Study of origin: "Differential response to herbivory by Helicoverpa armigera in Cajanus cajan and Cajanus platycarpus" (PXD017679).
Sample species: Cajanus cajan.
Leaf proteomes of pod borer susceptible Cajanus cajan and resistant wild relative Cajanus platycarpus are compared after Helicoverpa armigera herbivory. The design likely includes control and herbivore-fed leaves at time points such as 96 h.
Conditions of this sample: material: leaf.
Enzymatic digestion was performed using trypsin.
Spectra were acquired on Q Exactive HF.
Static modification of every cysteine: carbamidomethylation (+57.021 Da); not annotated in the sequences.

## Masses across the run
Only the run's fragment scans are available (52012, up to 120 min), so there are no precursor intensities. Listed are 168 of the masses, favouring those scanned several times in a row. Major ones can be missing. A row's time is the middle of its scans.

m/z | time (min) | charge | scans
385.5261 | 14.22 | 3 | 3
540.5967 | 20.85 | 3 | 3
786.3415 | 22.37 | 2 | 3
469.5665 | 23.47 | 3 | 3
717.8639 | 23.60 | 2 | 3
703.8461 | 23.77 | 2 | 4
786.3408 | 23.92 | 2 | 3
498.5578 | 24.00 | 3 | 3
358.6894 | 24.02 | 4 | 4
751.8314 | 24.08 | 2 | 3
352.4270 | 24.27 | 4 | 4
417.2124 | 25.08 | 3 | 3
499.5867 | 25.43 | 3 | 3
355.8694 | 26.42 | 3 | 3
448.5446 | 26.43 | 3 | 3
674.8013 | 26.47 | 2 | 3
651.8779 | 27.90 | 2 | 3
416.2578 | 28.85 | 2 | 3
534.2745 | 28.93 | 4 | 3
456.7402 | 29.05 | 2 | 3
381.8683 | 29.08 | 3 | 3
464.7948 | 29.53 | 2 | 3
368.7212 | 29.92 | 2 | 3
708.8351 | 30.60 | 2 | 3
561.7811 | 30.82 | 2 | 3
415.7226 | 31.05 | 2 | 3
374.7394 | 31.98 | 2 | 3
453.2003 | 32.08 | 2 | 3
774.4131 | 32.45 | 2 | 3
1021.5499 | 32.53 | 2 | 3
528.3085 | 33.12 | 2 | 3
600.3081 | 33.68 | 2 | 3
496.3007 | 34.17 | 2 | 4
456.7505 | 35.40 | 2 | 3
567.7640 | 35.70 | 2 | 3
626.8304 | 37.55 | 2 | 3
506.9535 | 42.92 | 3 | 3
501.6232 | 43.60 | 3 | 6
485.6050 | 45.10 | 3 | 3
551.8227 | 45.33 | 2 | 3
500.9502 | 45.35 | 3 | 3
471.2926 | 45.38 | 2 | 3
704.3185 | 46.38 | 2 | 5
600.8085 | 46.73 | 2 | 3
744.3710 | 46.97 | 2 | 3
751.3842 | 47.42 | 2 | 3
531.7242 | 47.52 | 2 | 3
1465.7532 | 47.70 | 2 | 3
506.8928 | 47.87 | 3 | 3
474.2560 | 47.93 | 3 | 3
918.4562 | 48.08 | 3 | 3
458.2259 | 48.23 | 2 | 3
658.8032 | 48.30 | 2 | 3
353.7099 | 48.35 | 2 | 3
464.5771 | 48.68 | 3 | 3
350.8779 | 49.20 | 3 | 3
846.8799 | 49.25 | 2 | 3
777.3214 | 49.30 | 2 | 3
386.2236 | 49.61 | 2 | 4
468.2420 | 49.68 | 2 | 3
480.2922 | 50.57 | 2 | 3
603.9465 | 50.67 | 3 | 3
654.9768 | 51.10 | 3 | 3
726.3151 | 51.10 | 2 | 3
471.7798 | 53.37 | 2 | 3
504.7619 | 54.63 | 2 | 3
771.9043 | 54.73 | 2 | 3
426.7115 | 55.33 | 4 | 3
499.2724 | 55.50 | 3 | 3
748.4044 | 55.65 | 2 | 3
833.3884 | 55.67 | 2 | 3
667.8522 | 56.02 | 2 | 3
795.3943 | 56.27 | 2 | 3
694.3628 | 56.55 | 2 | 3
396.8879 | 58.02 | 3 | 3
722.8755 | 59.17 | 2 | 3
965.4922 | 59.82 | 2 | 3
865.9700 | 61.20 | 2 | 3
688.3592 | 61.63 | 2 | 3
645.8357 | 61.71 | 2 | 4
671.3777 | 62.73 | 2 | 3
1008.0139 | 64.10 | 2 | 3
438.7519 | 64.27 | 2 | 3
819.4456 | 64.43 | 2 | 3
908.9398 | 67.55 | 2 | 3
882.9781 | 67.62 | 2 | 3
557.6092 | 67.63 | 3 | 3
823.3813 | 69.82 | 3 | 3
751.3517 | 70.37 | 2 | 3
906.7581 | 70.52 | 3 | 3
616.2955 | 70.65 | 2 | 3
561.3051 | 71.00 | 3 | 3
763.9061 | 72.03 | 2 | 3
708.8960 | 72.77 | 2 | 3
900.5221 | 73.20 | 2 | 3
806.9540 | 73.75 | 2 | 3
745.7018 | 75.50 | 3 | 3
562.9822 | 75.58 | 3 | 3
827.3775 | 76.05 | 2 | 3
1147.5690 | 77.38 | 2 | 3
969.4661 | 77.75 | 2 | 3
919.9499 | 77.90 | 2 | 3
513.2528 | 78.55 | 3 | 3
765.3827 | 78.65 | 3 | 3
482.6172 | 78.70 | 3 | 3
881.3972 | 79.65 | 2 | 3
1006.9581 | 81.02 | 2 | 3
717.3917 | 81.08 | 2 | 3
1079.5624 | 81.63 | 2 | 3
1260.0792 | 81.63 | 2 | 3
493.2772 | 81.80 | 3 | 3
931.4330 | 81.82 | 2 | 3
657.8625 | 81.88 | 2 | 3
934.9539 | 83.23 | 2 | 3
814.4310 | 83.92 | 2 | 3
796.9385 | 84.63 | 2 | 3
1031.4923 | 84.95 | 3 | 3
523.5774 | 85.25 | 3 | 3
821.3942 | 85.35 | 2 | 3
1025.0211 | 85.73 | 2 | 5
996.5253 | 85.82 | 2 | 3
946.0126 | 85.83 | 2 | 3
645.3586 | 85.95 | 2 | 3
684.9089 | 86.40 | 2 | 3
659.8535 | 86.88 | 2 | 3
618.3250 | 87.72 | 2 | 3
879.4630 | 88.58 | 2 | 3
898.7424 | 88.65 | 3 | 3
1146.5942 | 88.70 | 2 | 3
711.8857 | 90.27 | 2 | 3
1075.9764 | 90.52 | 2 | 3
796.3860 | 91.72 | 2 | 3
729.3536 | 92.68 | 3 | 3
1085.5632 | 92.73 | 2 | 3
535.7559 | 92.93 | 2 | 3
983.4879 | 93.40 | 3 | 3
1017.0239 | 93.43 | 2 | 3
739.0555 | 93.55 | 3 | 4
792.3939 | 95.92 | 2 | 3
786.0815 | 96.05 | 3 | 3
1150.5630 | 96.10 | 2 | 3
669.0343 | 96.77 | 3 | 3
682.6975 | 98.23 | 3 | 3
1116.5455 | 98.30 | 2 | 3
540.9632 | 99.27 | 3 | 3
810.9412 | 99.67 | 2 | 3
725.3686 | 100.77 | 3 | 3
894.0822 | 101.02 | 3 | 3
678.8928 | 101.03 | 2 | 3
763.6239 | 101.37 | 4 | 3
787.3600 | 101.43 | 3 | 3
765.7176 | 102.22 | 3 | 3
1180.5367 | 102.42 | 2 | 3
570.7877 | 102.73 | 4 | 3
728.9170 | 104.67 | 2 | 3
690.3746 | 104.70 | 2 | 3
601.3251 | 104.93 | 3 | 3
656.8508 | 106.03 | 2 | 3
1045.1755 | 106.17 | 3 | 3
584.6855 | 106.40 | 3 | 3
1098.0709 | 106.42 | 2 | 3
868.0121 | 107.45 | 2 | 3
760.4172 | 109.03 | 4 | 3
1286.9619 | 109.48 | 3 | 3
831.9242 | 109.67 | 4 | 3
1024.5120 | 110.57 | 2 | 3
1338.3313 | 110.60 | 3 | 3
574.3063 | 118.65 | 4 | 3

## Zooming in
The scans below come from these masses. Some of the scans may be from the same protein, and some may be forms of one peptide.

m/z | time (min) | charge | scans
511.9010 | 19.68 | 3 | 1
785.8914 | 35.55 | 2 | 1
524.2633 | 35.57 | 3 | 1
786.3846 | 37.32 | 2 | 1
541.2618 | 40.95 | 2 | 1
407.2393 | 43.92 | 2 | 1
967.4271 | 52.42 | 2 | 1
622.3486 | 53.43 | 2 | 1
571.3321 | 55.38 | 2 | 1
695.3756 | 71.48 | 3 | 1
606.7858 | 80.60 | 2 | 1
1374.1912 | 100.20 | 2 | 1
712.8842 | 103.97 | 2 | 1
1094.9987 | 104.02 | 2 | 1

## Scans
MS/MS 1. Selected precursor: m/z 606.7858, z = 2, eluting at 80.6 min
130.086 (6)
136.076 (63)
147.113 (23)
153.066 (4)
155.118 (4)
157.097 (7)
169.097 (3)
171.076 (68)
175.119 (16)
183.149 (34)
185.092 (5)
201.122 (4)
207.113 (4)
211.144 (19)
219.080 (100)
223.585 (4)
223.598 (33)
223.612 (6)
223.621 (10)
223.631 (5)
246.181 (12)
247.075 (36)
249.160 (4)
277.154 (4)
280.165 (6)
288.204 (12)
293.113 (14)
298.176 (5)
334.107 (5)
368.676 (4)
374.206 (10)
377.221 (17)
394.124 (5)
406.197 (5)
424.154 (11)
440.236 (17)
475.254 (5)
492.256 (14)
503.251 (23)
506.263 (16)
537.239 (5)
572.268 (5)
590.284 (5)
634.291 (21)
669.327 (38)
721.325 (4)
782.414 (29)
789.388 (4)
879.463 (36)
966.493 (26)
Ions assigned:
- 147.113: y1
- 246.181: y2
- 377.221: y3
- 506.263: y4
- 669.327: y5
- 782.414: y6
- 879.463: y7
- 440.236: y7++
- 966.493: y8
- 247.075: b2
- 334.107: b3
- 130.086: y1-NH3
- 219.080: a2
- 157.097: internal SP-CO
- 183.149: internal PL-CO
- 185.092: internal SP
- 211.144: internal PL
- 249.160: internal LY-CO
- 277.154: internal LY
- 280.165: internal SPL-H2O
- 293.113: internal YE
- 298.176: internal SPL
- 374.206: internal PLY
- 406.197: internal LYE
- 424.154: internal YEM
- 503.251: internal PLYE
- 537.239: internal LYEM
- 634.291: internal PLYEM
- 136.076: imm. Y
Candidate sequences:
* DMSPLYEMVK (0.99)
Source protein: cysteine desulfurase (KK1_013401, A0A151TJ57)

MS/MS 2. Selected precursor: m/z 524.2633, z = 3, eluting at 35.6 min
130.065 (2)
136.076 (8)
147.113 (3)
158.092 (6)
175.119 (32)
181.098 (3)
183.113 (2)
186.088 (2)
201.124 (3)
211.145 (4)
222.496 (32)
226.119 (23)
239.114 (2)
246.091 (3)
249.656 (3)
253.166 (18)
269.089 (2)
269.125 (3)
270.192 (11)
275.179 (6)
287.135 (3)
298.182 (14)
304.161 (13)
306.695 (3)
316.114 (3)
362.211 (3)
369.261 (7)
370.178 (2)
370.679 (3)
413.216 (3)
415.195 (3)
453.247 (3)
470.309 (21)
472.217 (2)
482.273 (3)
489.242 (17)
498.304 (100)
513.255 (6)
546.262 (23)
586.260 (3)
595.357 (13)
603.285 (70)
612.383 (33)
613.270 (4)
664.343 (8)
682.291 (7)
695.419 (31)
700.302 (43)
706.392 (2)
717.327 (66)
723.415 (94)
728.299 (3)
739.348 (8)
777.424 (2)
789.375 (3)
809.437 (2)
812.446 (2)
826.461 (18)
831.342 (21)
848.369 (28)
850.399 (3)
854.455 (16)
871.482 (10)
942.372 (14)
Ions assigned:
- 175.119: y1
- 304.161: y2
- 489.242: y4
- 546.262: y5
- 603.285: y6
- 717.327: y7
- 848.369: y8
- 270.192: b2
- 369.261: b3
- 498.304: b4
- 249.656: b4++
- 595.357: b5
- 298.182: b5++
- 723.415: b6
- 362.211: b6++
- 854.455: b7
- 158.092: y1-NH3
- 287.135: y2-NH3
- 415.195: y3-NH3
- 472.217: y4-NH3
- 586.260: y6-NH3
- 700.302: y7-NH3
- 831.342: y8-NH3
- 253.166: b2-NH3
- 706.392: b6-NH3
- 470.309: a4
- 695.419: a6
- 826.461: a7
- 186.088: internal GQ
- 226.119: internal PQ
- 246.091: internal MN
- 482.273: internal RVEP
Candidate sequences:
* IRVEPQMNGGGQER (0.99)
Source protein: cysteine desulfurase (KK1_013401, A0A151TJ57)

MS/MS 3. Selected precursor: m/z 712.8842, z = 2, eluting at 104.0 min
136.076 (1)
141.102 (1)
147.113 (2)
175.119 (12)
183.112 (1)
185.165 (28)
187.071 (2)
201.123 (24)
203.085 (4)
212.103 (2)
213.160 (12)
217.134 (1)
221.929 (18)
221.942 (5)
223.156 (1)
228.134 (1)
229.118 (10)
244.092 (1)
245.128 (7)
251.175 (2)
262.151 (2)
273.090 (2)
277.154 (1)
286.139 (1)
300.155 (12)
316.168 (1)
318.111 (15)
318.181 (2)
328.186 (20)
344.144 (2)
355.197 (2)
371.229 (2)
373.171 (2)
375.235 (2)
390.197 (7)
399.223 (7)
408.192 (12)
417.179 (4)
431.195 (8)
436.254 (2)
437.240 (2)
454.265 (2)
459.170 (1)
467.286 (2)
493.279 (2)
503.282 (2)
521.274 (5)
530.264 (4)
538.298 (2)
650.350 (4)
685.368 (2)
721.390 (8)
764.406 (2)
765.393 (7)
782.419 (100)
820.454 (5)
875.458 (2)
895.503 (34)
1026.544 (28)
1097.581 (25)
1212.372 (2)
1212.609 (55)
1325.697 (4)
Ions assigned:
- 175.119: y1
- 262.151: y2
- 375.235: y3
- 538.298: y4
- 685.368: y5
- 782.419: y6
- 895.503: y7
- 1026.544: y8
- 1097.581: y9
- 1212.609: y10
- 1325.697: y11
- 213.160: b2
- 328.186: b3
- 399.223: b4
- 530.264: b5
- 521.274: y4-NH3
- 764.406: y6-H2O
- 765.393: y6-NH3
- 185.165: a2
- 371.229: a4
- 183.112: internal LS-H2O
- 187.071: internal DA
- 201.123: internal LS
- 203.085: internal AM
- 217.134: internal PF-CO
- 229.118: internal LD
- 245.128: internal PF
- 277.154: internal YL
- 300.155: internal LDA
- 316.168: internal AML
- 318.111: internal DAM
- 408.192: internal PFY
- 431.195: internal LDAM
- 136.076: imm. Y
Candidate sequences:
* VLDAMLPFYLSR (0.99)
Source protein: cysteine desulfurase (KK1_013401, A0A151TJ57)

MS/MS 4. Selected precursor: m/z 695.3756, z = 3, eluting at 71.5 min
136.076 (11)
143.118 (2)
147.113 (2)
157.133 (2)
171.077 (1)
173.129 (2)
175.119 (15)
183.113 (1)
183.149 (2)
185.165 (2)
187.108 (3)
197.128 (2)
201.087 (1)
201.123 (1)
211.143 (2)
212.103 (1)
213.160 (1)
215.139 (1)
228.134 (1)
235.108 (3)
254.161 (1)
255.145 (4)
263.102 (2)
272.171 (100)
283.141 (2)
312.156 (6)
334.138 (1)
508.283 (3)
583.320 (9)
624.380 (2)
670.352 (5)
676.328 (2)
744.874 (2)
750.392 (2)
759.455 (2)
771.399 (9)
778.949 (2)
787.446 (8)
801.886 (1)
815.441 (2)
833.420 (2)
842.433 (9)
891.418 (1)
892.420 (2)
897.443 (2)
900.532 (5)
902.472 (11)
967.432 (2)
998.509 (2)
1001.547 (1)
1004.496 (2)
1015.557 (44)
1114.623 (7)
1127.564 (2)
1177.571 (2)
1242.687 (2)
Ions assigned:
- 175.119: y1
- 272.171: y2
- 583.320: y5
- 670.352: y6
- 771.399: y7
- 842.433: y8
- 201.123: b2
- 624.380: b6
- 787.446: b7
- 900.532: b8
- 1015.557: b9
- 508.283: b9++
- 1114.623: b10
- 1242.687: b11
- 254.161: y2-H2O
- 255.145: y2-NH3
- 183.113: b2-H2O
- 173.129: a2
- 759.455: a7
- 183.149: internal PL-CO
- 197.128: internal PV
- 211.143: internal PL
- 228.134: internal VQ
- 312.156: internal PVD
- 136.076: imm. Y
Candidate sequences:
* ISGRPLYLDVQATSPVDPR (0.99)
Source protein: cysteine desulfurase (KK1_013401, A0A151TJ57)

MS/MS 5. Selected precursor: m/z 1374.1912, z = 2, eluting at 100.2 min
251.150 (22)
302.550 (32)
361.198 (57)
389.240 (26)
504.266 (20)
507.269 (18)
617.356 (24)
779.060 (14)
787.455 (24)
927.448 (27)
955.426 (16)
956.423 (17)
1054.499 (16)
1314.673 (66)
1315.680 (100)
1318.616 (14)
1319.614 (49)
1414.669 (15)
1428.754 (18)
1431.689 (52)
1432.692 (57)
Ions assigned:
- 389.240: y3
- 504.266: y4
- 617.356: y5
- 787.455: y7
- 1314.673: y12
- 251.150: b2
- 507.269: b4
- 955.426: b8
- 1054.499: b9
- 1318.616: b11
- 1431.689: b12
- 361.198: b3-H2O
- 1414.669: b12-NH3
- 956.423: b8 isotope
- 1315.680: y12 isotope
- 1319.614: b11 isotope
- 1432.692: b12 isotope
Candidate sequences:
* HLQQEGFDVTYLPVESDGLIDLEK selected as M+2 (0.90)
Source protein: cysteine desulfurase (KK1_013401, A0A151TJ57)

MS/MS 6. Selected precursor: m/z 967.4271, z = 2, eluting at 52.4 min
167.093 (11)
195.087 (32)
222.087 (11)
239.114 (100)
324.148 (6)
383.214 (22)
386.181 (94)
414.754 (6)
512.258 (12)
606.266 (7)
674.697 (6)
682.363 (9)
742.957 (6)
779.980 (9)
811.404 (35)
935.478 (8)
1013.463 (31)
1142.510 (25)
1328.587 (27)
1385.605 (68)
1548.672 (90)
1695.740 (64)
Ions assigned:
- 383.214: y3
- 512.258: y4
- 682.363: y6
- 811.404: y7
- 1013.463: y9
- 1142.510: y10
- 1328.587: y11
- 1385.605: y12
- 1548.672: y13
- 1695.740: y14
- 239.114: b2
- 386.181: b3
- 606.266: b5
Candidate sequences:
* THFYGWESDEAVEHAR (0.99)
Source protein: cysteine desulfurase (KK1_013401, A0A151TJ57)

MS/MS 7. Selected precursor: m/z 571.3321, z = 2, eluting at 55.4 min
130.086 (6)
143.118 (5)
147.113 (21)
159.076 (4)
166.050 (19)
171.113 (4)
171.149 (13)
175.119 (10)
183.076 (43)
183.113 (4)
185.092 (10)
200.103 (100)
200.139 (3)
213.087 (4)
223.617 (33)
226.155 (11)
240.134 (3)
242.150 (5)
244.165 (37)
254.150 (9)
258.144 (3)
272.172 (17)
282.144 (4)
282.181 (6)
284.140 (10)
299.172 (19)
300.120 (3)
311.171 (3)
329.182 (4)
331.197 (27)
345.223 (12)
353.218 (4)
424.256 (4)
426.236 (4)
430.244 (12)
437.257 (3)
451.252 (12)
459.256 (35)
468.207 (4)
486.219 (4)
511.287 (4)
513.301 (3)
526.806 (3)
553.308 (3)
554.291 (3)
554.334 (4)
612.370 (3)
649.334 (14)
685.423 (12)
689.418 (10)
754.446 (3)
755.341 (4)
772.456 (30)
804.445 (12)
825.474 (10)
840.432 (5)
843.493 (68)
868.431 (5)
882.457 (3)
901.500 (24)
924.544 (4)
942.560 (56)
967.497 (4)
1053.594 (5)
Ions assigned:
- 147.113: y1
- 244.165: y2
- 331.197: y3
- 459.256: y5
- 685.423: y7
- 772.456: y8
- 843.493: y9
- 942.560: y10
- 200.103: b2
- 299.172: b3
- 130.086: y1-NH3
- 226.155: y2-H2O
- 554.334: y6-H2O
- 754.446: y8-H2O
- 825.474: y9-H2O
- 924.544: y10-H2O
- 1053.594: y11-NH3
- 526.806: y11-H2O++
- 183.076: b2-NH3
- 282.144: b3-NH3
- 143.118: internal VA-CO
- 159.076: internal AS
- 171.113: internal VA
- 185.092: internal SP
- 240.134: internal VAS-H2O
- 242.150: internal IGA
- 258.144: internal VAS
- 329.182: internal IGAS
Candidate sequences:
* AQVASLIGASPK (0.99)
Source protein: cysteine desulfurase (KK1_013401, A0A151TJ57)

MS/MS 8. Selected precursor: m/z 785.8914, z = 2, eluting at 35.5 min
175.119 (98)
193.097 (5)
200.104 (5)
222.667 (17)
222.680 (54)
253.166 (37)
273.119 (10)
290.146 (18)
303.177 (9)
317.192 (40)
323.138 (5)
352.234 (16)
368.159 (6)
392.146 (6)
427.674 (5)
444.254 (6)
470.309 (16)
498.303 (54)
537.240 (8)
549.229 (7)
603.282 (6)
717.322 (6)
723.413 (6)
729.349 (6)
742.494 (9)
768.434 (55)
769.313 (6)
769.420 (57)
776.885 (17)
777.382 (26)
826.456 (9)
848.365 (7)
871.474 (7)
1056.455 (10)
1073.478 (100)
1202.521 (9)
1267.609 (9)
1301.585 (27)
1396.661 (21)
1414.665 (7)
Same neutral mass as scan 2, in a different charge state and at about the same time. Shared peaks include scan 2's b4, b6, y1, y6, y7 and y8.
Ions assigned:
- 175.119: y1
- 603.282: y6
- 717.322: y7
- 848.365: y8
- 1073.478: y10
- 537.240: y10++
- 1202.521: y11
- 1301.585: y12
- 729.349: y13++
- 498.303: b4
- 723.413: b6
- 1267.609: b12
- 1396.661: b13
- 1056.455: y10-NH3
- 253.166: b2-NH3
- 352.234: b3-NH3
- 470.309: a4
- 776.885: precursor-H2O++
- 777.382: precursor-NH3++
Candidate sequences:
* IRVEPQMNGGGQER (0.99)
Source protein: cysteine desulfurase (KK1_013401, A0A151TJ57)

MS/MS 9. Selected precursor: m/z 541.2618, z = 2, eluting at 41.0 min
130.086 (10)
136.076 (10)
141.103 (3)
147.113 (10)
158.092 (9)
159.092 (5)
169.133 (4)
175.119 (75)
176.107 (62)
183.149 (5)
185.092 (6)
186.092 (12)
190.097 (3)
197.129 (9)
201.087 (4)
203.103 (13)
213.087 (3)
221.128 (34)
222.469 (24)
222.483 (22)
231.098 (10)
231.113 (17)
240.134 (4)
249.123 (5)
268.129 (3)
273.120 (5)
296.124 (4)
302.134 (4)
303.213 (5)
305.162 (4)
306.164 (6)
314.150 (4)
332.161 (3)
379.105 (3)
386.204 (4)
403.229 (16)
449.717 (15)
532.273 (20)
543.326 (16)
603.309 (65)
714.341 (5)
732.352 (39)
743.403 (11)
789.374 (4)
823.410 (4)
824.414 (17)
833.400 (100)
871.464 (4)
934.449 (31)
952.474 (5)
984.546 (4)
Ions assigned:
- 175.119: y1
- 403.229: y3
- 532.273: y4
- 603.309: y5
- 732.352: y6
- 833.400: y7
- 934.449: y8
- 249.123: b2
- 158.092: y1-NH3
- 273.120: y2-NH3
- 386.204: y3-NH3
- 714.341: y6-H2O
- 231.113: b2-H2O
- 332.161: b3-H2O
- 221.128: a2
- 185.092: internal TT-H2O
- 201.087: internal EA
- 203.103: internal TT
- 213.087: internal TE-H2O
- 231.098: internal TE
- 302.134: internal TEA
Candidate sequences:
* FTTEAEIDR (0.99)
Source protein: cysteine desulfurase (KK1_013401, A0A151TJ57)

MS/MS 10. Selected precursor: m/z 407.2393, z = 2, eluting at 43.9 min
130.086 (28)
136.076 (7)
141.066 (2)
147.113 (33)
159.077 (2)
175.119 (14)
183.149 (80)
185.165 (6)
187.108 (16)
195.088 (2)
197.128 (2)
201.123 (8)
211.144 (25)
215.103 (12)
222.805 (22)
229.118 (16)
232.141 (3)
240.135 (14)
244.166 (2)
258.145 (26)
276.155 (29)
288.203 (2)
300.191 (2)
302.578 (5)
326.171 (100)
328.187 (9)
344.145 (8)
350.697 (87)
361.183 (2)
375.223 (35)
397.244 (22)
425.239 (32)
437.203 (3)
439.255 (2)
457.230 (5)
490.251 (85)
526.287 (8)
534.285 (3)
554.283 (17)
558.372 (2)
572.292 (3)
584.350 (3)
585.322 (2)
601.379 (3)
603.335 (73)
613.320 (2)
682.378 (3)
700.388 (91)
Ions assigned:
- 147.113: y1
- 276.155: y2
- 375.223: y3
- 490.251: y4
- 603.335: y5
- 700.388: y6
- 350.697: y6++
- 211.144: b2
- 439.255: b4
- 130.086: y1-NH3
- 258.145: y2-H2O
- 585.322: y5-H2O
- 682.378: y6-H2O
- 183.149: a2
- 187.108: internal DV-CO
- 201.123: internal ID-CO
- 215.103: internal DV
- 229.118: internal ID
- 326.171: internal PID
- 328.187: internal IDV
- 344.145: internal DVE
- 425.239: internal PIDV
- 457.230: internal IDVE
- 554.283: internal PIDVE
Candidate sequences:
* IPIDVEK (0.99)
Source protein: cysteine desulfurase (KK1_013401, A0A151TJ57)

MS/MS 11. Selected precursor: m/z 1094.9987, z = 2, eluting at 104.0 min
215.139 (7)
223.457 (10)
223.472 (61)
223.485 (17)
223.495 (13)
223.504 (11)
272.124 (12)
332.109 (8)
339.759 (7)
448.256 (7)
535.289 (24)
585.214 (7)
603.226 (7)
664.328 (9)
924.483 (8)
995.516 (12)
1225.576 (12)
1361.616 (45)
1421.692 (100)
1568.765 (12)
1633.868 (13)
Ions assigned:
- 448.256: y4
- 535.289: y5
- 664.328: y6
- 924.483: y8
- 995.516: y9
- 1225.576: y11
- 1421.692: y13
- 1568.765: y14
- 272.124: b3-H2O
- 603.226: b6-H2O
- 332.109: internal SDE
Candidate sequences:
* STTSDEFPVDDAFLESFGPK (0.90)
Source protein: Protein PLASTID TRANSCRIPTIONALLY ACTIVE 10 (KK1_008731, A0A151TR43)

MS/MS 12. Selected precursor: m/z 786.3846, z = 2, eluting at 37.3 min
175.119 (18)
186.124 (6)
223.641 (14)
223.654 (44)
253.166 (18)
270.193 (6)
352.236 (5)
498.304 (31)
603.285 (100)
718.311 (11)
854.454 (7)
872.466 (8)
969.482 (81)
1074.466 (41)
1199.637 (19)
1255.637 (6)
Against scan 8, the neutral mass is about 0.99 Da heavier. Recurring here: that scan's b4, y1 and y6. Shifted by that mass: scan 8's y7 to 718.311, y10 to 1074.466.
Ions assigned:
- 175.119: y1
- 603.285: y6
- 718.311: y7
- 1074.466: y10
- 270.193: b2
- 498.304: b4
- 854.454: b7
- 969.482: b8
- 253.166: b2-NH3
- 352.236: b3-NH3
Candidate sequences:
* IRVEPQMN(deam)GGGQER (0.90)
Source protein: cysteine desulfurase (KK1_013401, A0A151TJ57)

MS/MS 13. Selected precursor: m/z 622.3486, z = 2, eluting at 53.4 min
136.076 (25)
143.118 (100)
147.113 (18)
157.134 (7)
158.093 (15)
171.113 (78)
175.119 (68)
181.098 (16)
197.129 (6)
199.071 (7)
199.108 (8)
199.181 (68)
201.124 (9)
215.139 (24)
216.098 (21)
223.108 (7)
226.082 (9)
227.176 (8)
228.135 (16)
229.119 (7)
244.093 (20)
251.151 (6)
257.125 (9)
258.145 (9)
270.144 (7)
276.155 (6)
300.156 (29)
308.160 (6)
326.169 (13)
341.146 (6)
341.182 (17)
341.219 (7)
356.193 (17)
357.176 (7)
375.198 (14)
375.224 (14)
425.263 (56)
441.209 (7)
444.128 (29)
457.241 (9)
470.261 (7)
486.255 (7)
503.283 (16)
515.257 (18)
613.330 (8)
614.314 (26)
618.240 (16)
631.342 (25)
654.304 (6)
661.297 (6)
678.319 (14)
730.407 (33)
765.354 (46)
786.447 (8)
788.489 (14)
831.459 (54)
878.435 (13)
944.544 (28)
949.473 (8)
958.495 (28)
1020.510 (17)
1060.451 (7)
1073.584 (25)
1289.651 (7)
Ions assigned:
- 147.113: y1
- 276.155: y2
- 375.224: y3
- 503.283: y4
- 631.342: y5
- 730.407: y6
- 831.459: y7
- 944.544: y8
- 1073.584: y9
- 171.113: b2
- 300.156: b3
- 258.145: y2-H2O
- 486.255: y4-NH3
- 613.330: y5-H2O
- 614.314: y5-NH3
- 143.118: a2
- 356.193: internal VQQ
- 357.176: internal QVE
- 457.241: internal TVQQ
Candidate sequences:
* AVELTVQQVEK (0.99)
Source protein: cysteine desulfurase (KK1_013401, A0A151TJ57)

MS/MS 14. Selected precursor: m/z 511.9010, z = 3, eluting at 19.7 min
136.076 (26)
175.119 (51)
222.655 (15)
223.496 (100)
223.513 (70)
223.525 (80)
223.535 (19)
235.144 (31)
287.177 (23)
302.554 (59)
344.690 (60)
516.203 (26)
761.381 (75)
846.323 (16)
Ions assigned:
- 175.119: y1
- 222.655: y3++
- 287.177: y4++
- 344.690: y5++
- 516.203: b4
- 846.323: b7
Candidate sequences:
* RDEDTNDDELRR (0.90)
Source protein: Protein PLASTID TRANSCRIPTIONALLY ACTIVE 10 (KK1_008731, A0A151TR43)

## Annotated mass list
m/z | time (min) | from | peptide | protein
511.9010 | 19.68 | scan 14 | RDEDTNDDELRR | Protein PLASTID TRANSCRIPTIONALLY ACTIVE 10 (A0A151TR43)
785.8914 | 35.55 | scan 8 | IRVEPQMNGGGQER | cysteine desulfurase (A0A151TJ57)
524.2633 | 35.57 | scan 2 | IRVEPQMNGGGQER | cysteine desulfurase (A0A151TJ57)
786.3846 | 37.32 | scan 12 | IRVEPQMN(deam)GGGQER | cysteine desulfurase (A0A151TJ57)
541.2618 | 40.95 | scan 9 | FTTEAEIDR | cysteine desulfurase (A0A151TJ57)
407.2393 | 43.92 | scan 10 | IPIDVEK | cysteine desulfurase (A0A151TJ57)
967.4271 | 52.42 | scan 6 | THFYGWESDEAVEHAR | cysteine desulfurase (A0A151TJ57)
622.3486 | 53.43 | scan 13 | AVELTVQQVEK | cysteine desulfurase (A0A151TJ57)
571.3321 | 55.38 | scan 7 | AQVASLIGASPK | cysteine desulfurase (A0A151TJ57)
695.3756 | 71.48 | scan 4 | ISGRPLYLDVQATSPVDPR | cysteine desulfurase (A0A151TJ57)
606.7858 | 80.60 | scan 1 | DMSPLYEMVK | cysteine desulfurase (A0A151TJ57)
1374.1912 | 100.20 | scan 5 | HLQQEGFDVTYLPVESDGLIDLEK selected as M+2 | cysteine desulfurase (A0A151TJ57)
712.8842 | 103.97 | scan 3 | VLDAMLPFYLSR | cysteine desulfurase (A0A151TJ57)
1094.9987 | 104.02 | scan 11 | STTSDEFPVDDAFLESFGPK | Protein PLASTID TRANSCRIPTIONALLY ACTIVE 10 (A0A151TR43)

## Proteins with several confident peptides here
- Scans 1, 2, 3, 4, 5, 6, 7, 8, 9, 10, 12 and 13: 10 peptides of cysteine desulfurase (KK1_013401, A0A151TJ57). These scans cover residues 49-79, 87-114, 160-183, 235-241, 271-284, 408-427 and 430-439 of its 452 residues.
- Scans 11 and 14: 2 peptides of Protein PLASTID TRANSCRIPTIONALLY ACTIVE 10 (KK1_008731, A0A151TR43). These scans cover residues 43-62 and 328-339 of its 638 residues.